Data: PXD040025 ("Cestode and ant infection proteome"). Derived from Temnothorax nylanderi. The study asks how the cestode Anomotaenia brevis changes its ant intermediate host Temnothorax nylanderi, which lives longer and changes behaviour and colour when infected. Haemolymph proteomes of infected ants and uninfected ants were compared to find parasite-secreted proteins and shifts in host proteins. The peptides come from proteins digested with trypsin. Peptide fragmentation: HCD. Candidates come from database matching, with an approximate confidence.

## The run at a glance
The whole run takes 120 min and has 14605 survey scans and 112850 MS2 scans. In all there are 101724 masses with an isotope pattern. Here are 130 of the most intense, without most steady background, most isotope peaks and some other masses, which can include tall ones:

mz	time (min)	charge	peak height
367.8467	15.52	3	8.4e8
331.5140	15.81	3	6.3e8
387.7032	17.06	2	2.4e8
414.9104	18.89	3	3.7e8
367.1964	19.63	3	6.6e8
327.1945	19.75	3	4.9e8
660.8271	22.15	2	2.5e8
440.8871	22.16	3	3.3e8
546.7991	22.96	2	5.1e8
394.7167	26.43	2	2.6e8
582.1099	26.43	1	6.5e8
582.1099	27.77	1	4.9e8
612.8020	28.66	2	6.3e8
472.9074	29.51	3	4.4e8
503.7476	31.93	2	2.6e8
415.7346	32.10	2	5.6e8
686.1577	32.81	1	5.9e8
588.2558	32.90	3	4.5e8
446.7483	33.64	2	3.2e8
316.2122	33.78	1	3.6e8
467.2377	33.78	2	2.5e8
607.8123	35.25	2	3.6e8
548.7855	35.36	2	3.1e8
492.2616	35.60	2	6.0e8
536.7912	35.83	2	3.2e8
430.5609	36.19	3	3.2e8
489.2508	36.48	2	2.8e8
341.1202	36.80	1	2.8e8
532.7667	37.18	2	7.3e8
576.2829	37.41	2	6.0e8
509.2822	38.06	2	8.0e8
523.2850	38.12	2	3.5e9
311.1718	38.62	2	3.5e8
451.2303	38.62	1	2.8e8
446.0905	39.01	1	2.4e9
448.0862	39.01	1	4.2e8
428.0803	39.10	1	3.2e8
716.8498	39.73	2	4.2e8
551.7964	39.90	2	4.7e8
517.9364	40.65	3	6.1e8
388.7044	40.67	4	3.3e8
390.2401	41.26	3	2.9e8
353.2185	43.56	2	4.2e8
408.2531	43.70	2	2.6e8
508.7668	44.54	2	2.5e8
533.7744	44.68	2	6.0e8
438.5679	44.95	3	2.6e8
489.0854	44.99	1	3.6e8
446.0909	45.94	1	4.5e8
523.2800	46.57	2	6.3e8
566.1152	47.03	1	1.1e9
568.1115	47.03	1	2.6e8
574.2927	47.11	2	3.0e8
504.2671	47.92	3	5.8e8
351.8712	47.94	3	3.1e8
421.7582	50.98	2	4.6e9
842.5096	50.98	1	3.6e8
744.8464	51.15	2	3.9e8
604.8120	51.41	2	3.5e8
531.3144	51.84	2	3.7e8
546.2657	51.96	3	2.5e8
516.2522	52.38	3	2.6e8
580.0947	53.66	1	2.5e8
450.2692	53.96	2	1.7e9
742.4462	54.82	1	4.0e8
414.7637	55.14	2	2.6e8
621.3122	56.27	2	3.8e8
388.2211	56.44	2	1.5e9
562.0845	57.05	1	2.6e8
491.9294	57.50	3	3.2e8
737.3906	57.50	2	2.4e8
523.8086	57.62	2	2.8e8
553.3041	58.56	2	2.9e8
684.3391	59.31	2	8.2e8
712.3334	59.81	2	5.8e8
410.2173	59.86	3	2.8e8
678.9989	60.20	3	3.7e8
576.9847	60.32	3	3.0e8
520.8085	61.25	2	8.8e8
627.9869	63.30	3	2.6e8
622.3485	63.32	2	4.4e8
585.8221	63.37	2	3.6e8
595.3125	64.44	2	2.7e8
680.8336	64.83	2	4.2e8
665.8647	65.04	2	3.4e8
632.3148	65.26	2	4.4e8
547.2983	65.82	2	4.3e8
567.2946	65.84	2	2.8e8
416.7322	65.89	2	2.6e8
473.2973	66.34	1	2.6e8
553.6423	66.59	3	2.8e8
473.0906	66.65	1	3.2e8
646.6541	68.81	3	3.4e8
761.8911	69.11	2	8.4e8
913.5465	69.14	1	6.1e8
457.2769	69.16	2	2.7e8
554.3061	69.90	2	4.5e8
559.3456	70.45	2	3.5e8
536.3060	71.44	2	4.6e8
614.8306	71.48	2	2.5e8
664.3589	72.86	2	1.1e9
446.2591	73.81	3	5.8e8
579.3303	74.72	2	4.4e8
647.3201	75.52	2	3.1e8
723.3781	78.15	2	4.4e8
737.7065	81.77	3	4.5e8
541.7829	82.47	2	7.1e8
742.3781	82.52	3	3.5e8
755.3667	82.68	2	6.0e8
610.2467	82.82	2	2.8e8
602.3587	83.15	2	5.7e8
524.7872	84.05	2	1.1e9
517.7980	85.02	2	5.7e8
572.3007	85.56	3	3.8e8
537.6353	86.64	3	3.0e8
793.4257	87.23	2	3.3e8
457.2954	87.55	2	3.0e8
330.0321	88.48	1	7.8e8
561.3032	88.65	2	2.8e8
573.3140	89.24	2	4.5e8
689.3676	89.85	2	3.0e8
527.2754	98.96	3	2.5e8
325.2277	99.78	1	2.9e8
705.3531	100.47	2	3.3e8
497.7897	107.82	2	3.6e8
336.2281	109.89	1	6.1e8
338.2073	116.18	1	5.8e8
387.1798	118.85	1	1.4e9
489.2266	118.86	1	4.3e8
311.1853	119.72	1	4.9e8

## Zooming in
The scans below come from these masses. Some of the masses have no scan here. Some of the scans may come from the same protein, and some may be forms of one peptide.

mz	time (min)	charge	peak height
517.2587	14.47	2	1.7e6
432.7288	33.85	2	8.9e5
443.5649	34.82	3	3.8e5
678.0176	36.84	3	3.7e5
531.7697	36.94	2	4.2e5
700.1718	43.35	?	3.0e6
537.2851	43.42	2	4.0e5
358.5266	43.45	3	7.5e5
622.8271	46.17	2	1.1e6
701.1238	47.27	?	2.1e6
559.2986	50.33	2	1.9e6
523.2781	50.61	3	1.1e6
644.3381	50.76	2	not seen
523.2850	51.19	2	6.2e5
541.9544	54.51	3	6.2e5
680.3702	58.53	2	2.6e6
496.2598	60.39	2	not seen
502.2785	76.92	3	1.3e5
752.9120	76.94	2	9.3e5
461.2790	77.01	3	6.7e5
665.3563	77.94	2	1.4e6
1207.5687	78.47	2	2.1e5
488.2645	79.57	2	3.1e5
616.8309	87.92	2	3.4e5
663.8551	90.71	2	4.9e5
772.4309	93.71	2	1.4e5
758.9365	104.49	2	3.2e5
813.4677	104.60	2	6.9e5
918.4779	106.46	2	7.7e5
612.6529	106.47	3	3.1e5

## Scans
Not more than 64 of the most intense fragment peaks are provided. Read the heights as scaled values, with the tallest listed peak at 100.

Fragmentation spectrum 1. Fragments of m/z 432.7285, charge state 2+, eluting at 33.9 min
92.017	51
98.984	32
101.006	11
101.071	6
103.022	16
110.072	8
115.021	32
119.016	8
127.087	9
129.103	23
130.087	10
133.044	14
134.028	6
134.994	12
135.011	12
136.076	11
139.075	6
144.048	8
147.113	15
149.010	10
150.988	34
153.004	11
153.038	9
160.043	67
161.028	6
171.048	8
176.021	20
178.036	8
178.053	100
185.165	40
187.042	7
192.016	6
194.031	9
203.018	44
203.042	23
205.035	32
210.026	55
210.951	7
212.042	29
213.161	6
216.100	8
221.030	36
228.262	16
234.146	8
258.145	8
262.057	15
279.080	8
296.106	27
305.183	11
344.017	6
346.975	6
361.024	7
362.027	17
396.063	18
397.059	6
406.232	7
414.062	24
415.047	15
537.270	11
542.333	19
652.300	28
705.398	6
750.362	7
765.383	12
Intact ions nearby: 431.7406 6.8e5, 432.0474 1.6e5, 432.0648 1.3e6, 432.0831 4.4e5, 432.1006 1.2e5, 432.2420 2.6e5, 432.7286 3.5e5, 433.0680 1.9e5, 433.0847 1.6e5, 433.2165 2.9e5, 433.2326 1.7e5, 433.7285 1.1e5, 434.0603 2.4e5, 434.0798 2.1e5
What each peak is: y1-H2O at 129.103, y1-NH3 at 130.087, y1 at 147.113, a2 at 185.165, b2 at 213.161, y3 at 305.183, y4 at 406.232, y5 at 537.270, y6 at 652.300, y7 at 765.383
Potential peptides:
#1 VIDMTSAK - strong

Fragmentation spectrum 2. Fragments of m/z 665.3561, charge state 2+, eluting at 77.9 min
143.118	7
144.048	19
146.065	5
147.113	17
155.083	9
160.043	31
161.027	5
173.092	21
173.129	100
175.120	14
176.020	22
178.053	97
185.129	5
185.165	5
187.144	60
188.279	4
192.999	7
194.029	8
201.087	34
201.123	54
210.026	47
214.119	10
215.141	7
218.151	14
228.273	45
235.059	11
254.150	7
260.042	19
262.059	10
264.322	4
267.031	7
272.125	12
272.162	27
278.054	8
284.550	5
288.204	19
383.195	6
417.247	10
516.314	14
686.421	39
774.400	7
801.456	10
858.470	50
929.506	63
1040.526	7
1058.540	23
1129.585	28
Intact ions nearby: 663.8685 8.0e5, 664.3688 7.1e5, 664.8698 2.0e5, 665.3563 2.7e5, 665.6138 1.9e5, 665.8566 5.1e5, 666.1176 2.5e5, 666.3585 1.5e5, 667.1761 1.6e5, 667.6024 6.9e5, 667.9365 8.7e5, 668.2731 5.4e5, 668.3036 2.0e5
What each peak is: internal AE-CO at 173.092, a2 at 173.129, y1 at 175.120, internal LA at 185.129, internal AE at 201.087, b2 at 201.123, b3-H2O at 254.150, internal AEA at 272.125, b3 at 272.162, y2 at 288.204, b4-H2O at 383.195, y3 at 417.247, y4 at 516.314, y6 at 686.421, y7 at 801.456, y8 at 858.470, y9 at 929.506, y10 at 1058.540, y11 at 1129.585
Potential peptides:
#1 SLAEAGDGLVELR - very strong

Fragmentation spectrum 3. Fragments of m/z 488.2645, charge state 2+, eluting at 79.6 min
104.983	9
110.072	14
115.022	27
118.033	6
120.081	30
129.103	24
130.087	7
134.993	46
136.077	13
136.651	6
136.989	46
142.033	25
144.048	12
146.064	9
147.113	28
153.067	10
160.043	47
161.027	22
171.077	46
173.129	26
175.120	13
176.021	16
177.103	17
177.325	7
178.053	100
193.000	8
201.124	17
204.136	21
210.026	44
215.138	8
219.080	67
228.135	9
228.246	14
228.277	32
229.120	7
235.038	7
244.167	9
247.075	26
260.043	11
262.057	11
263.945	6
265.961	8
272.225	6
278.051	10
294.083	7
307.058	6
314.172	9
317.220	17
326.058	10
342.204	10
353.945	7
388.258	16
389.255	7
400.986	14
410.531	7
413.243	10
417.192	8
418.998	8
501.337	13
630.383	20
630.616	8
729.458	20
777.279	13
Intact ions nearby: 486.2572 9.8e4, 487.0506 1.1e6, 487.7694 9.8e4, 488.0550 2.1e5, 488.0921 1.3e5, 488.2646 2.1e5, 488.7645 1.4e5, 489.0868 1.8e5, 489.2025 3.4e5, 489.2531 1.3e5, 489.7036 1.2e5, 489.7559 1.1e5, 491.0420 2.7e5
What each peak is: y1-H2O at 129.103, y1-NH3 at 130.087, y1 at 147.113, y2 at 204.136, a2 at 219.080, b2 at 247.075, internal EIA at 314.172, y3 at 317.220, internal VEI at 342.204, y4 at 388.258, internal VEIA at 413.243, y5 at 501.337, y6 at 630.383, y7 at 729.458
Potential peptides:
#1 DMVEIALGK - very strong

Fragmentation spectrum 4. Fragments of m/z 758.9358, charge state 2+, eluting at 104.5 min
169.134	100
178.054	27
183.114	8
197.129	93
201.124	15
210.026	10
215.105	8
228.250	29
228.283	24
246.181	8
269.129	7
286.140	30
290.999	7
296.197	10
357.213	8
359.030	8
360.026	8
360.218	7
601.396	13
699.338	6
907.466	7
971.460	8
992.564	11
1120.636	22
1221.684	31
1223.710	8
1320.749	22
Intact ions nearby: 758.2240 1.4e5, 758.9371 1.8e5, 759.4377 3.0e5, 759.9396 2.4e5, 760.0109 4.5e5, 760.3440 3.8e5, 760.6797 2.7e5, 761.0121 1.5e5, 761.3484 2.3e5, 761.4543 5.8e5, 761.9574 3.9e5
What each peak is: a2 at 169.134, internal VT-H2O at 183.114, b2 at 197.129, internal VT at 201.124, y2 at 246.181, b3 at 296.197, y3-H2O at 357.213, y5 at 601.396, y8 at 992.564, y10 at 1120.636, y11 at 1221.684, y12 at 1320.749
Potential peptides:
#1 PVVTGAYIDLLEVK - strong

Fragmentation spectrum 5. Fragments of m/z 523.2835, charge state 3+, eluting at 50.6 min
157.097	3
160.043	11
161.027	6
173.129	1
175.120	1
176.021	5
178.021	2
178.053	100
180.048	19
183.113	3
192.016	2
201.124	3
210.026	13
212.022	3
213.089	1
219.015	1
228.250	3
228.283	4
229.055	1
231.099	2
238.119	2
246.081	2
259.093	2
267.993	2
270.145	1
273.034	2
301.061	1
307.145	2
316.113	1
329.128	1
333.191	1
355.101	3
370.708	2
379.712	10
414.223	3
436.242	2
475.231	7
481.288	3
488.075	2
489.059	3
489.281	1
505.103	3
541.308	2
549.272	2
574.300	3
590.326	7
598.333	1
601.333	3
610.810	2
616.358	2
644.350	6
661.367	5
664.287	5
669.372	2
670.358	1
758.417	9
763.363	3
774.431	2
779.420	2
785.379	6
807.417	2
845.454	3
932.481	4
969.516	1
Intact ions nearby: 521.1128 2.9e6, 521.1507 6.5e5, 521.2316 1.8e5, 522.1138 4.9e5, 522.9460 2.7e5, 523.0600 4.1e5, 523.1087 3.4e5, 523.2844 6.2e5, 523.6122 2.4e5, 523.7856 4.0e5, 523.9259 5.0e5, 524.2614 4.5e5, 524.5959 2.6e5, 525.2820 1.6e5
What each peak is: b5 at 541.308, y10²⁺ at 549.272, y5 at 598.333, b11²⁺ at 610.810, y6 at 669.372, b6 at 670.358, b7 at 785.379, b9 at 969.516
Potential peptides:
#1 RIEAAEDIAHNLSK selected as M+1 - moderate

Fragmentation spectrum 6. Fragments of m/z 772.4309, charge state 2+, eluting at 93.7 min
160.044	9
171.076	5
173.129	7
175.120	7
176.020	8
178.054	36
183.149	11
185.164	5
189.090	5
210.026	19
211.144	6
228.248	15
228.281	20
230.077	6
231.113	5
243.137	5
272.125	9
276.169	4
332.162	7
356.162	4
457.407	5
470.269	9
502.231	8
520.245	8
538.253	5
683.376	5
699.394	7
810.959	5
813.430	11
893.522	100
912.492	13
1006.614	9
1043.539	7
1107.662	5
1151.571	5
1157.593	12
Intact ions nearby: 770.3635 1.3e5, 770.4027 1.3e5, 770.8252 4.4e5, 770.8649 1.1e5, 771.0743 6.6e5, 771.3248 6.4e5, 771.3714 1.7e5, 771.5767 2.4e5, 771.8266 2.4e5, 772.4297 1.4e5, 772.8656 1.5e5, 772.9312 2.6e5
What each peak is: b2-H2O at 171.076, y1 at 175.120, internal IP-CO at 183.149, b2 at 189.090, internal IP at 211.144, b3-H2O at 272.125, y2 at 276.169, y4 at 470.269, b5-H2O at 520.245, b5 at 538.253, y6 at 683.376, y8 at 893.522, y9 at 1006.614, y10 at 1107.662
Potential peptides:
#1 TSTFTIPIVNPPTR - very strong

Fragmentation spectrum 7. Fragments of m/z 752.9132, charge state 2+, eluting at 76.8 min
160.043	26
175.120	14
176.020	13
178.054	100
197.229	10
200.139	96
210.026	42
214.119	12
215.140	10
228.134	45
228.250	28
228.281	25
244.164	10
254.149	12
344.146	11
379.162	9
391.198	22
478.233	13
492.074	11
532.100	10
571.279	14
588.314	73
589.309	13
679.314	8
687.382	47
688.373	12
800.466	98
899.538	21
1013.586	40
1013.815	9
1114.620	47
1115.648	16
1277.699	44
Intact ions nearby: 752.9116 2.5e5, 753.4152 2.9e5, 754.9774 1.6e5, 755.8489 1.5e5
What each peak is: y1 at 175.120, a2 at 200.139, internal NV at 214.119, b2 at 228.134, internal YTN at 379.162, b3 at 391.198, internal YTNV at 478.233, y6-NH3 at 571.279, y6 at 588.314, y7 at 687.382, y8 at 800.466, y9 at 899.538, y10 at 1013.586, y11 at 1114.620, y12 at 1277.699
Potential peptides:
#1 NIYTNVIVPTAGSR - very strong

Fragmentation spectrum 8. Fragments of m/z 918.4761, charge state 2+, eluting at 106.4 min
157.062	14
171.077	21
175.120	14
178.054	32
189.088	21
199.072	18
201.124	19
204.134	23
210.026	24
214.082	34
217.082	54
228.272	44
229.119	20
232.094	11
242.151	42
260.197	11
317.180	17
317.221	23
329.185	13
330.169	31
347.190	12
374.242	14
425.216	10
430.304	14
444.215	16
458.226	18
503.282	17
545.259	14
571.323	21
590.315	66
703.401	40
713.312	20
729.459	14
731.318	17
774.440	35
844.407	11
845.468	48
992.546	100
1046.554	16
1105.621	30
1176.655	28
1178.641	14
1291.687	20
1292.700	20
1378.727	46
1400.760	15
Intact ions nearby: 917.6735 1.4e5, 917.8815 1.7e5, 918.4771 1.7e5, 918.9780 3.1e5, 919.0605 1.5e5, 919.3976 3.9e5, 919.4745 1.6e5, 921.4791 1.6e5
What each peak is: a2 at 189.088, b2-H2O at 199.072, internal IS at 201.124, b2 at 217.082, internal DL at 229.119, internal LQ at 242.151, internal LQS at 329.185, b3 at 330.169, y3 at 374.242, b4 at 458.226, y4 at 503.282, b5 at 545.259, y5 at 590.315, y6 at 703.401, b7-H2O at 713.312, b7 at 731.318, y7 at 774.440, b8 at 844.407, y8 at 845.468, y9 at 992.546, y10 at 1105.621, y11 at 1176.655, y12 at 1291.687, y12 iso1 at 1292.700, y13 at 1378.727
Potential peptides:
#1 TDLQSDAIFAAISEQVK - very strong

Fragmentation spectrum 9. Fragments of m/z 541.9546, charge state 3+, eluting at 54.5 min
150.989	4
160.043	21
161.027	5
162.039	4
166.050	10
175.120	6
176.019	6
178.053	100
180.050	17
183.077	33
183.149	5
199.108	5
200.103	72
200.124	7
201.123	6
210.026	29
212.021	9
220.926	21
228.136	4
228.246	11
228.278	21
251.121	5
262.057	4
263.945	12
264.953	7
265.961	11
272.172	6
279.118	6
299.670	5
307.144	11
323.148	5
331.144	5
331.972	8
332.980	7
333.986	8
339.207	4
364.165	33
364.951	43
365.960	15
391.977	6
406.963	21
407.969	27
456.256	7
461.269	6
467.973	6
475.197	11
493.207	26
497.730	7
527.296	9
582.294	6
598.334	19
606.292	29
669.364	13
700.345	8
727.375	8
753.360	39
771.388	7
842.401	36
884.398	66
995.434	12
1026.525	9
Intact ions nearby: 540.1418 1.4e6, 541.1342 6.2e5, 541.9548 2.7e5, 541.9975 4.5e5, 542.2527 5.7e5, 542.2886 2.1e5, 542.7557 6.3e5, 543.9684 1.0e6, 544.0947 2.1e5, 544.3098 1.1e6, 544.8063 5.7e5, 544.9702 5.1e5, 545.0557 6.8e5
What each peak is: b5²⁺ at 299.670, b3 at 456.256, y4 at 461.269, b4 at 527.296, b10²⁺ at 582.294, b5 at 598.334, y6 at 669.364, b6 at 727.375, b7 at 842.401, b9 at 1026.525
Potential peptides:
#1 (cam)-RIEAAEDIAHNLSK - very weak
#2 RIE(cam)AAEDIAHNLSK - very weak
The doubt is over which residue is modified.

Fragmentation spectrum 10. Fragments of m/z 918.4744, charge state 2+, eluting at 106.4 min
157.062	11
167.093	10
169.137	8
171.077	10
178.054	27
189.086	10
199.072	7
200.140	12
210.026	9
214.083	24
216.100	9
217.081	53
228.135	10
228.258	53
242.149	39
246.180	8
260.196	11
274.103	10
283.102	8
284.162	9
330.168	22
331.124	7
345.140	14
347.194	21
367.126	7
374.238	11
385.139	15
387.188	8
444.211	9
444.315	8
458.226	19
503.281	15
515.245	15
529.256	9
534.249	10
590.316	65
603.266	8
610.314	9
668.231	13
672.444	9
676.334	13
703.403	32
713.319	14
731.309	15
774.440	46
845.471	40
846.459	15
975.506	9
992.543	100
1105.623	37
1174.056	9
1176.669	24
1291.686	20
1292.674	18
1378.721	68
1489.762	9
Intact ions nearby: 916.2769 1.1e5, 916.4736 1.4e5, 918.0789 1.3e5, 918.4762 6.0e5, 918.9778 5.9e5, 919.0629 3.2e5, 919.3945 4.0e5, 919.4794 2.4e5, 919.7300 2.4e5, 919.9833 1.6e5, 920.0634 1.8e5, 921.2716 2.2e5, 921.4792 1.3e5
Same precursor as scan 8 and at about the same time. The peaks in common include scan 8's y6, y7, y8, y9, y10, y11, y12 and y13.
What each peak is: a2 at 189.086, b2-H2O at 199.072, internal QV-CO at 200.140, internal QS at 216.100, b2 at 217.081, internal QV at 228.135, internal LQ at 242.149, y2 at 246.180, internal SDA at 274.103, b3 at 330.168, internal QSD at 331.124, internal SEQ at 345.140, y3 at 374.238, internal SDAI at 387.188, internal DLQS at 444.211, b4 at 458.226, y4 at 503.281, y5 at 590.316, y6 at 703.403, b7-H2O at 713.319, b7 at 731.309, y7 at 774.440, y8 at 845.471, y9-NH3 at 975.506, y9 at 992.543, y10 at 1105.623, y11 at 1176.669, y12 at 1291.686, y13 at 1378.721, y14-NH3 at 1489.762
Potential peptides:
#1 TDLQSDAIFAAISEQVK - very strong

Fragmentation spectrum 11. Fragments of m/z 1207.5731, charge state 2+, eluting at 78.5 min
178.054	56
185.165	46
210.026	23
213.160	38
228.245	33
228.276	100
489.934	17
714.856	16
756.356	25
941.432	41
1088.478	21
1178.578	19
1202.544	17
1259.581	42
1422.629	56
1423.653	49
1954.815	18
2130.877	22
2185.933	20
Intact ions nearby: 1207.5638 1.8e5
What each peak is: a2 at 185.165, b2 at 213.160, y7 at 756.356, y9 at 941.432, y11 at 1202.544, y13 at 1422.629
Potential peptides:
#1 VIFTSSNSGVYGNFGQSNYSSAK - strong

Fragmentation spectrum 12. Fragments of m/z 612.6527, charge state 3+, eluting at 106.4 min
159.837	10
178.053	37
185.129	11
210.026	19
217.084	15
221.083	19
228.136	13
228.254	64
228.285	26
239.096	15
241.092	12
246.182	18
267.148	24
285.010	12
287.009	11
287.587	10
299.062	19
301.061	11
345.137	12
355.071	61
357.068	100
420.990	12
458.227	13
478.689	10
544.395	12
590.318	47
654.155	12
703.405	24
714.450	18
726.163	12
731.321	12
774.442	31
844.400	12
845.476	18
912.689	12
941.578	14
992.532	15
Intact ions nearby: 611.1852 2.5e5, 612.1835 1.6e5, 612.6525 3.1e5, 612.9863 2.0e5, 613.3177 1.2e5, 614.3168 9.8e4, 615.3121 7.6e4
Same neutral mass as scan 8, in a different charge state and at about the same time. Shared peaks include that scan's b4, b7, b8, y5, y6, y7, y8 and y9.
What each peak is: b2 at 217.084, y2 at 246.182, b4 at 458.227, y5 at 590.318, y6 at 703.405, b7 at 731.321, y7 at 774.442, b8 at 844.400, y8 at 845.476, y9 at 992.532
Potential peptides:
#1 TDLQSDAIFAAISEQVK - very strong

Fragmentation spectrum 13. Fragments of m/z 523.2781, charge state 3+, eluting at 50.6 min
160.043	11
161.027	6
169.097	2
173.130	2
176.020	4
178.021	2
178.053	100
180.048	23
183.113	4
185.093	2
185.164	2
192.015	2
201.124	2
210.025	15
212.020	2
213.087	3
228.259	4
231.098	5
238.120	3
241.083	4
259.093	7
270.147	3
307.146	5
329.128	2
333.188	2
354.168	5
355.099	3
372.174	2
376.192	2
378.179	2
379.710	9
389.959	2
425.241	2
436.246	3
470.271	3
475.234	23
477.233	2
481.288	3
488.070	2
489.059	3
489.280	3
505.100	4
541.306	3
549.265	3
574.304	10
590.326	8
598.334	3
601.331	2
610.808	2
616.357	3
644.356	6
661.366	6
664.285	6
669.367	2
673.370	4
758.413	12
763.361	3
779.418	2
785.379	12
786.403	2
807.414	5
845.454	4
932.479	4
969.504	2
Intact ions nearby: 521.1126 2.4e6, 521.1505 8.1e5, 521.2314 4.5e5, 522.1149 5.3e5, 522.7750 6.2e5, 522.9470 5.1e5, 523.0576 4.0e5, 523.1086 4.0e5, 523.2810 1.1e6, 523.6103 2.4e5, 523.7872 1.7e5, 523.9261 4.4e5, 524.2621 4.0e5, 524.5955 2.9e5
What each peak is: b4 at 470.271, b5 at 541.306, y5 at 598.334, b11²⁺ at 610.808, y6 at 669.367, b7 at 785.379, b9 at 969.504
Potential peptides:
#1 RIEAAEDIAHNLSK selected as M+1 - moderate

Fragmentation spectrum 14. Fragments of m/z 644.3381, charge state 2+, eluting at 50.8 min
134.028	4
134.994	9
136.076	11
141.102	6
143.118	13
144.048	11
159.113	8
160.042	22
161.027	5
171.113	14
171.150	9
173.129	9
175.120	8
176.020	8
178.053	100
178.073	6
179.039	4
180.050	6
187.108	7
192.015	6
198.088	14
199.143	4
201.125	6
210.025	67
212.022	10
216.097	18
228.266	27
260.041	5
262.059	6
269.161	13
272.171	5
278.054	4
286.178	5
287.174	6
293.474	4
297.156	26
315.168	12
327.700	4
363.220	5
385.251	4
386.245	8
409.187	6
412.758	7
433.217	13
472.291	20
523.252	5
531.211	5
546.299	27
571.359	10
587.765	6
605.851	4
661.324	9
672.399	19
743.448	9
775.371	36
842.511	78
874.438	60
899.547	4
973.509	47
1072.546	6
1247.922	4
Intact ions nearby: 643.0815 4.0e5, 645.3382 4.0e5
What each peak is: y1 at 175.120, b3-H2O at 198.088, b3 at 216.097, internal SVV at 286.178, a4 at 287.174, b4-H2O at 297.156, b4 at 315.168, y4 at 433.217, y5 at 546.299, y6 at 661.324, y7 at 775.371, y8 at 874.438, y9 at 973.509
Potential peptides:
#1 GASVVVNDLGSNR - very strong

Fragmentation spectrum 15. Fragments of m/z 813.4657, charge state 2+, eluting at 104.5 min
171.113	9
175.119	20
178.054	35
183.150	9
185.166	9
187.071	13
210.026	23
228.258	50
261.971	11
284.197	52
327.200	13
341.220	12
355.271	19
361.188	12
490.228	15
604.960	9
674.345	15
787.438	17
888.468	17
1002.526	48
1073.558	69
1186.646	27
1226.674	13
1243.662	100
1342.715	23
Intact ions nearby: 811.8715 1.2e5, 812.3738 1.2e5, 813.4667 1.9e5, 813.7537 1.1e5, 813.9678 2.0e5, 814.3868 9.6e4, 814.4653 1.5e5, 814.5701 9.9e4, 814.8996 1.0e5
What each peak is: b2 at 171.113, y1 at 175.119, internal EG at 187.071, b3 at 284.197, internal VGLA at 341.220, y3 at 361.188, y4 at 490.228, y6 at 674.345, y7 at 787.438, y8 at 888.468, y9 at 1002.526, y10 at 1073.558, y11 at 1186.646, y12 at 1243.662, y13 at 1342.715
Potential peptides:
#1 LGLVGLANTLAIEGER - very strong

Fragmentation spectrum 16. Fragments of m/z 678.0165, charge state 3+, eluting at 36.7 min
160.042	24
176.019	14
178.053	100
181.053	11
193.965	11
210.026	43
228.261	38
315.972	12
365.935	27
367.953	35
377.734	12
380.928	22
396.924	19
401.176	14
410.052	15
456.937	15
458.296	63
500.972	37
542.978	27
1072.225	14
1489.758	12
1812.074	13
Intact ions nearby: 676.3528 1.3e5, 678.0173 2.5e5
What each peak is: nothing assigned
Potential peptides: no reliable match

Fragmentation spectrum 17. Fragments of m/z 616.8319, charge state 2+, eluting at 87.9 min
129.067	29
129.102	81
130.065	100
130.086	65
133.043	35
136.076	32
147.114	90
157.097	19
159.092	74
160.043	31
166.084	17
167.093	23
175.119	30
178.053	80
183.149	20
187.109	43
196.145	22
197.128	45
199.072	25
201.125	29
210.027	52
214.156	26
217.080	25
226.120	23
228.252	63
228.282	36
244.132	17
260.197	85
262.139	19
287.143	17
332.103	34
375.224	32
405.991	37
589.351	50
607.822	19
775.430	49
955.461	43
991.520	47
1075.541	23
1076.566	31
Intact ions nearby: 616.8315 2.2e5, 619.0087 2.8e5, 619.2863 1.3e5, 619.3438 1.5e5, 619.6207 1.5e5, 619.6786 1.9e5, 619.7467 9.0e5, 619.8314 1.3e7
What each peak is: y1-H2O at 129.102, y1-NH3 at 130.086, y1 at 147.114, Imm-W at 159.092, a2 at 214.156, y2 at 260.197, y3 at 375.224, y5 at 589.351, parent-H2O²⁺ at 607.822, y6 at 775.430, b8-H2O at 955.461, y8 at 991.520
Potential peptides:
#1 QLSEWTLDLK - strong

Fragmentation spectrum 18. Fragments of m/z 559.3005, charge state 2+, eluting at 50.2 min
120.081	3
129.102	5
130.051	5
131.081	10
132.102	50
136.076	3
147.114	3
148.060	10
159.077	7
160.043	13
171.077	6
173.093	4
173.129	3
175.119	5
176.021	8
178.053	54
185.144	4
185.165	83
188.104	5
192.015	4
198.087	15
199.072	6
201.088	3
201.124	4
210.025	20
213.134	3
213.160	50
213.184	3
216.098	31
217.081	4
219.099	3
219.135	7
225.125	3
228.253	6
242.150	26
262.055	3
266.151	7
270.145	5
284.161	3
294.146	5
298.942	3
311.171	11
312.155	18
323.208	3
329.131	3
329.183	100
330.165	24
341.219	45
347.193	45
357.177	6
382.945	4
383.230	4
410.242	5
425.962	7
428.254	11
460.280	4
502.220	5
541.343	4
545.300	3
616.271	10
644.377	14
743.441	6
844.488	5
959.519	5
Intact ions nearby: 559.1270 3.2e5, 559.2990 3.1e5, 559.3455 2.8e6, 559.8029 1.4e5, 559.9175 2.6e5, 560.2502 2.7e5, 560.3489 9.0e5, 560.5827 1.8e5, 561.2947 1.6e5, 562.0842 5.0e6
What each peak is: a2 at 131.081, b2 at 159.077, y1 at 175.119, y4 at 545.300, y5 at 644.377, y6 at 743.441, y7 at 844.488, y8 at 959.519
Potential peptides:
#1 SADTVVQEIR - moderate

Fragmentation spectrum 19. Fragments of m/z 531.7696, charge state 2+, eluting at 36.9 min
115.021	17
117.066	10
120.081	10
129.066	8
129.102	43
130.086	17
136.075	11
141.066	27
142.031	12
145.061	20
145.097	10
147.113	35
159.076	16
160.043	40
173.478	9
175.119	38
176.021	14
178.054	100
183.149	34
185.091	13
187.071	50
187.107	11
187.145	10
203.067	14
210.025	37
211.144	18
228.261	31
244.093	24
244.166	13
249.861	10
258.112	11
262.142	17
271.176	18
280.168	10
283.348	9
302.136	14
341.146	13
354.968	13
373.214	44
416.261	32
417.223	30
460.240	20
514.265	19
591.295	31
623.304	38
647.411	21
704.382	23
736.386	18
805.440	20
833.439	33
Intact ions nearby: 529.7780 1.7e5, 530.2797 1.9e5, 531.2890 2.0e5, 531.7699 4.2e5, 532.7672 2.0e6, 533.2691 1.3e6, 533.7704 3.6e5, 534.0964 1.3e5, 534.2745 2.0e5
What each peak is: y1-H2O at 129.102, y1-NH3 at 130.086, y1 at 147.113, a2 at 159.076, b2 at 187.071, b3 at 258.112, y2 at 262.142, b4-H2O at 341.146, y5 at 591.295, y6 at 704.382, y7 at 805.440
Potential peptides:
#1 ADATLTVEDK - strong

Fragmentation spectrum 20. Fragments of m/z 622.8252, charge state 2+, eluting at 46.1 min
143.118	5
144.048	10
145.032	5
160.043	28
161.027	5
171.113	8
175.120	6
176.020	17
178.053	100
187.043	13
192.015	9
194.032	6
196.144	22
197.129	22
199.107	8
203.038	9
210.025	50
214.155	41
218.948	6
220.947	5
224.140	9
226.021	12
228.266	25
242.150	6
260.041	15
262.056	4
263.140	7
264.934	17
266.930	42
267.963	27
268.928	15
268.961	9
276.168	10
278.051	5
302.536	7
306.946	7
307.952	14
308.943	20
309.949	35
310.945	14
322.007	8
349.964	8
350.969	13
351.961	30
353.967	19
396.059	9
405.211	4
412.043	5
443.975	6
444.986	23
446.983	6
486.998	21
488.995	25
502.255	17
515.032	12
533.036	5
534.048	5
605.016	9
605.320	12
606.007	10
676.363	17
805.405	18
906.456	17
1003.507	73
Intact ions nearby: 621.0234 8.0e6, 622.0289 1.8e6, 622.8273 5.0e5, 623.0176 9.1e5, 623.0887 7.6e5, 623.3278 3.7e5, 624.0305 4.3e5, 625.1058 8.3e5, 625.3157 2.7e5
What each peak is: y1 at 175.120, a2 at 214.155, b2-H2O at 224.140, b2 at 242.150, y2 at 276.168, y3 at 405.211, y9²⁺ at 502.255, y5 at 605.320, y6 at 676.363, y7 at 805.405, y8 at 906.456, y9 at 1003.507
Potential peptides:
#1 QLPTEATVETR - strong

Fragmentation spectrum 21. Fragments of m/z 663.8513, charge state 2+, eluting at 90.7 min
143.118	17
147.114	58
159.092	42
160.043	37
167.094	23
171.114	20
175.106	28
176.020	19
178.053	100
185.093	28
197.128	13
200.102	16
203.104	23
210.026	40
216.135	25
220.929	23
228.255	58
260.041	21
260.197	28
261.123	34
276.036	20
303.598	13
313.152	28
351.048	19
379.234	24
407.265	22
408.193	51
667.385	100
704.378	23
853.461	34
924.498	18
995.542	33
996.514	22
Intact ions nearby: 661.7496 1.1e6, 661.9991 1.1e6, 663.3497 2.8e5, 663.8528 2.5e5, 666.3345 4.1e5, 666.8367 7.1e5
What each peak is: y1 at 147.114, Imm-W at 159.092, a2 at 175.106, b2-H2O at 185.093, internal QA at 200.102, b2 at 203.104, y2 at 260.197, internal PY at 261.123, b3-H2O at 313.152, y3 at 407.265, internal PYF at 408.193, y5 at 667.385, y6 at 853.461, y7 at 924.498, y8 at 995.542
Potential peptides:
#1 TTQAAWPYFIK selected as M+1 - very strong

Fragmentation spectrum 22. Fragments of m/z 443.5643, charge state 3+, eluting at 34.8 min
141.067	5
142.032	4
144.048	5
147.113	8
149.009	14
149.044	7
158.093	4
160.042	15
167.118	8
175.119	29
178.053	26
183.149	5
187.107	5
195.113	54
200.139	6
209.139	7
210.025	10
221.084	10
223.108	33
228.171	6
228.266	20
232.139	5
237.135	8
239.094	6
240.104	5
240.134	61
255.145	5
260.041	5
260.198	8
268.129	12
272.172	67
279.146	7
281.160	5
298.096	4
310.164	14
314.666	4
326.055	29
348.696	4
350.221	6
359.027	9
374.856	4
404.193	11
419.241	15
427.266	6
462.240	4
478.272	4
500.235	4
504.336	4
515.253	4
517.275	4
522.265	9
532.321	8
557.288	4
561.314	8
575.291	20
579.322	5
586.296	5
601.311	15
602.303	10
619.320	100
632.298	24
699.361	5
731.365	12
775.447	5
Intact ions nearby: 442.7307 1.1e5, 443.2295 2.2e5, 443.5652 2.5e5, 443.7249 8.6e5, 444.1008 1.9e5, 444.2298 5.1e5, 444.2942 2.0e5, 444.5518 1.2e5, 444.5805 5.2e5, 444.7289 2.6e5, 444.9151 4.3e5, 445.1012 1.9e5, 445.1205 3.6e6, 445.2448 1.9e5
What each peak is: y1-NH3 at 158.093, y1 at 175.119, a2 at 209.139, b2 at 237.135, y2-NH3 at 255.145, y2 at 272.172, b5-H2O²⁺ at 281.160, b3 at 350.221, b9-H2O²⁺ at 462.240, b4 at 478.272, y5 at 515.253, b5-H2O at 561.314, b5 at 579.322, y6 at 586.296
Potential peptides:
#1 HVLQTYAAGDPR selected as M+1 - very strong

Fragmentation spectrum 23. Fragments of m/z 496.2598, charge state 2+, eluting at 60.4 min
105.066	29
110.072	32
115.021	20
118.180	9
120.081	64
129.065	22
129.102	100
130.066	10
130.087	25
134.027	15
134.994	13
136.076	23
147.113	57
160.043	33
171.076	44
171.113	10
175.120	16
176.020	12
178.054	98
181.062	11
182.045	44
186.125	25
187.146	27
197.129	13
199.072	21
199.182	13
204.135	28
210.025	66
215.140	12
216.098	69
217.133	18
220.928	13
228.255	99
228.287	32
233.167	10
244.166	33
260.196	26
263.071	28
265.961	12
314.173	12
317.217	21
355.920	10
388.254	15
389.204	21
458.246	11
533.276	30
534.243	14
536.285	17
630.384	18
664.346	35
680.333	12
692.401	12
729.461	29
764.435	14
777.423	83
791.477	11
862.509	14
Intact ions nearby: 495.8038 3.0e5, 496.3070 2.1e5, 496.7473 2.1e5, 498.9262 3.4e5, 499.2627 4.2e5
Relative to scan 3, the neutral mass is about 15.99 Da heavier. The peaks in common include that scan's y1, y2, y3, y4, y6 and y7. Shifted by that mass: that scan's b2 to 263.071.
What each peak is: y1-H2O at 129.102, y1-NH3 at 130.087, y1 at 147.113, y2-H2O at 186.125, b2-CH4SO at 199.072, y2 at 204.135, b2 at 263.071, y3 at 317.217, y4 at 388.254, y6 at 630.384, y7 at 729.461
Potential peptides:
#1 DM(ox)VEIALGK - strong

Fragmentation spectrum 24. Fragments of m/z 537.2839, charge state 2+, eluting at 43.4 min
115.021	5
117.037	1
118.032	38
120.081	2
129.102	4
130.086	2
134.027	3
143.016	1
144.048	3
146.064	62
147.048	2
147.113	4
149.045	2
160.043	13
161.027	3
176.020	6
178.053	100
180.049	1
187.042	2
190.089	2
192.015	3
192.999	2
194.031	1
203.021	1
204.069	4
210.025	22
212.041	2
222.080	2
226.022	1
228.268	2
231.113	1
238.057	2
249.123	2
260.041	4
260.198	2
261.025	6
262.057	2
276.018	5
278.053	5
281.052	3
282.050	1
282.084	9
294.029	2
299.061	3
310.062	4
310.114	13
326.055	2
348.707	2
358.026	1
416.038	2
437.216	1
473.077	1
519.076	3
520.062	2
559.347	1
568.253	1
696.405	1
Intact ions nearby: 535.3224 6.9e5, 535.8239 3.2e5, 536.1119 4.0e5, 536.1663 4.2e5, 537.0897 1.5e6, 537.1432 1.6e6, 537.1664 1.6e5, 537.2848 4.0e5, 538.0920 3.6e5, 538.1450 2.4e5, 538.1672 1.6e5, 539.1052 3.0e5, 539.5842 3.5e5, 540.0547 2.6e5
What each peak is: Imm-F at 120.081, y1-H2O at 129.102, y1-NH3 at 130.086, y1 at 147.113, a2 at 249.123, y2 at 260.198, y6²⁺ at 348.707, y5 at 559.347, b5-H2O at 568.253, y6 at 696.405
Potential peptides:
#1 EFTHAVELK - strong

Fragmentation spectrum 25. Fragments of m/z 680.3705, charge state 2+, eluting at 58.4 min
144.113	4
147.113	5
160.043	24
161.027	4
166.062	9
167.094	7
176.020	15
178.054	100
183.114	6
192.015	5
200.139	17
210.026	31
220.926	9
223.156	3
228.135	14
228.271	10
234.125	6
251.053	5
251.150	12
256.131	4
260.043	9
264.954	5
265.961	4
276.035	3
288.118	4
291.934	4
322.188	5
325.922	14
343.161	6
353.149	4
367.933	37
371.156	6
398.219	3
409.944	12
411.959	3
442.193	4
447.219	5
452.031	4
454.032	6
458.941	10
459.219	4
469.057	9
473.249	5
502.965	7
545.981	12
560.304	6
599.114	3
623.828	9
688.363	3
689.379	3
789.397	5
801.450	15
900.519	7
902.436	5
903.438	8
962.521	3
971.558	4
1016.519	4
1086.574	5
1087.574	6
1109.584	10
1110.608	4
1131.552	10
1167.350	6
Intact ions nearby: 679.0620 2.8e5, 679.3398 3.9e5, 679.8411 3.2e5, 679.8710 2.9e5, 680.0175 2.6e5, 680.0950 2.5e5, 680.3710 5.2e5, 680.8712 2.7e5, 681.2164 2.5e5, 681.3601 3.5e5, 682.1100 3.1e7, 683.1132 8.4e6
What each peak is: y1 at 147.113, a2 at 223.156, b2 at 251.150, b3 at 398.219, y9-NH3²⁺ at 473.249, y11²⁺ at 623.828, y9 at 962.521, y10 at 1109.584
Potential peptides:
#1 IHFQTSVLGTEK - very weak

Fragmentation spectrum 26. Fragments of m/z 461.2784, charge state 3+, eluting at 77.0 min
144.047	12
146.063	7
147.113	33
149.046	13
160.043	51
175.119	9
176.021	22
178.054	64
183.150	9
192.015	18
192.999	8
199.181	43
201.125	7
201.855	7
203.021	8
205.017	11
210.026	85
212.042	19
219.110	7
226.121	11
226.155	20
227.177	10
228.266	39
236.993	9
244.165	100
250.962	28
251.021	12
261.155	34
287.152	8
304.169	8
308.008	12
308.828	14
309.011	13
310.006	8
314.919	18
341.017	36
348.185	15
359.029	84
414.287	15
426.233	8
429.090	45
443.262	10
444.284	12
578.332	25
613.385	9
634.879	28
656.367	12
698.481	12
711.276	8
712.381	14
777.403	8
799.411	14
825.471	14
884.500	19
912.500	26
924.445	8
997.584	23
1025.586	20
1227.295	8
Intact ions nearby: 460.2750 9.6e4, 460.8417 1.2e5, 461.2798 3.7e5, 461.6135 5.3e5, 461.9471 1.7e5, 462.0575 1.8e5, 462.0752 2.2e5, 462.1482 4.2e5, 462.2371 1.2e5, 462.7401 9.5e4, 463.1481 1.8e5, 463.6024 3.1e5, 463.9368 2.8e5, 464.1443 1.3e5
What each peak is: y1 at 147.113, a2 at 199.181, y2-H2O at 226.155, b2 at 227.177, y2 at 244.165, y4 at 444.284, y10²⁺ at 578.332, y11²⁺ at 634.879, y6 at 656.367, a9 at 997.584, b9 at 1025.586
Potential peptides:
#1 ILFRPVPDSLPK - strong

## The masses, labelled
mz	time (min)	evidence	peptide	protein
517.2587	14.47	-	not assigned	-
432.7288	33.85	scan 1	VIDMTSAK	Peroxisomal multifunctional enzyme type 2 (A0A6J1PRF6)
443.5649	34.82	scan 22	HVLQTYAAGDPR selected as M+1	Peroxisomal multifunctional enzyme type 2 (A0A6J1PRF6)
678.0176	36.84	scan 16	not assigned	-
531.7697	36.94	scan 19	ADATLTVEDK	Peroxisomal multifunctional enzyme type 2 (A0A6J1PRF6)
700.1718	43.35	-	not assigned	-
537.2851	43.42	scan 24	EFTHAVELK	Prohibitin (A0A6J1PV33)
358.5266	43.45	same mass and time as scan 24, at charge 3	EFTHAVELK	Prohibitin (A0A6J1PV33)
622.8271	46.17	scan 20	QLPTEATVETR	Peroxisomal multifunctional enzyme type 2 (A0A6J1PRF6)
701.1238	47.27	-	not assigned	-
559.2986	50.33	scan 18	SADTVVQEIR (uncertain)	Peroxisomal multifunctional enzyme type 2 (A0A6J1PRF6), if the peptide is right
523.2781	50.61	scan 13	RIEAAEDIAHNLSK selected as M+1 (uncertain)	Prohibitin (A0A6J1PV33), if the peptide is right
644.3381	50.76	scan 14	GASVVVNDLGSNR	Peroxisomal multifunctional enzyme type 2 (A0A6J1PRF6)
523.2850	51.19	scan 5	RIEAAEDIAHNLSK selected as M+1 (uncertain)	Prohibitin (A0A6J1PV33), if the peptide is right
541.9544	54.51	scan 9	(cam)-RIEAAEDIAHNLSK (only a guess)	Prohibitin (A0A6J1PV33), if the peptide is right
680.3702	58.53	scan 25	IHFQTSVLGTEK (only a guess)	Peroxisomal multifunctional enzyme type 2 (A0A6J1PRF6), if the peptide is right
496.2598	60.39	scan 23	DM(ox)VEIALGK	Peroxisomal multifunctional enzyme type 2 (A0A6J1PRF6)
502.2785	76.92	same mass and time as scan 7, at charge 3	NIYTNVIVPTAGSR	Peroxisomal multifunctional enzyme type 2 (A0A6J1PRF6)
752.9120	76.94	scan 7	NIYTNVIVPTAGSR	Peroxisomal multifunctional enzyme type 2 (A0A6J1PRF6)
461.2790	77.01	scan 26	ILFRPVPDSLPK	Prohibitin (A0A6J1PV33)
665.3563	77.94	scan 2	SLAEAGDGLVELR	Prohibitin (A0A6J1PV33)
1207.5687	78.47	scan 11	VIFTSSNSGVYGNFGQSNYSSAK	Peroxisomal multifunctional enzyme type 2 (A0A6J1PRF6)
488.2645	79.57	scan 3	DMVEIALGK	Peroxisomal multifunctional enzyme type 2 (A0A6J1PRF6)
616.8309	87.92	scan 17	QLSEWTLDLK	Peroxisomal multifunctional enzyme type 2 (A0A6J1PRF6)
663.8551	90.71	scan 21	TTQAAWPYFIK selected as M+1	Peroxisomal multifunctional enzyme type 2 (A0A6J1PRF6)
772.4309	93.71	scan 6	TSTFTIPIVNPPTR	Peroxisomal multifunctional enzyme type 2 (A0A6J1PRF6)
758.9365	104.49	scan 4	PVVTGAYIDLLEVK	Peroxisomal multifunctional enzyme type 2 (A0A6J1PRF6)
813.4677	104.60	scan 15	LGLVGLANTLAIEGER	Peroxisomal multifunctional enzyme type 2 (A0A6J1PRF6)
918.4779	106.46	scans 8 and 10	TDLQSDAIFAAISEQVK	Peroxisomal multifunctional enzyme type 2 (A0A6J1PRF6)
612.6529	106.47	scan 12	TDLQSDAIFAAISEQVK	Peroxisomal multifunctional enzyme type 2 (A0A6J1PRF6)

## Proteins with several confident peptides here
- Scans 1, 3, 4, 6, 7, 8, 10, 11, 12, 14, 15, 17, 19, 20, 21, 22 and 23: 14 peptides of Peroxisomal multifunctional enzyme type 2 (LOC112454923, A0A6J1PRF6, Temnothorax curvispinosus). These scans cover residues 32-44, 129-139, 145-183, 185-198, 276-283, 398-408, 458-471, 527-538, 580-593, 606-622, 645-654 and 668-686 of its 721 residues. Scans 18 and 25 may belong here too.
- Scans 2, 24 and 26: 3 peptides of Prohibitin (LOC112455178, A0A6J1PV33, Temnothorax curvispinosus). These scans cover residues 94-105, 178-186 and 227-239 of its 272 residues. Scans 5, 9 and 13 may belong here too.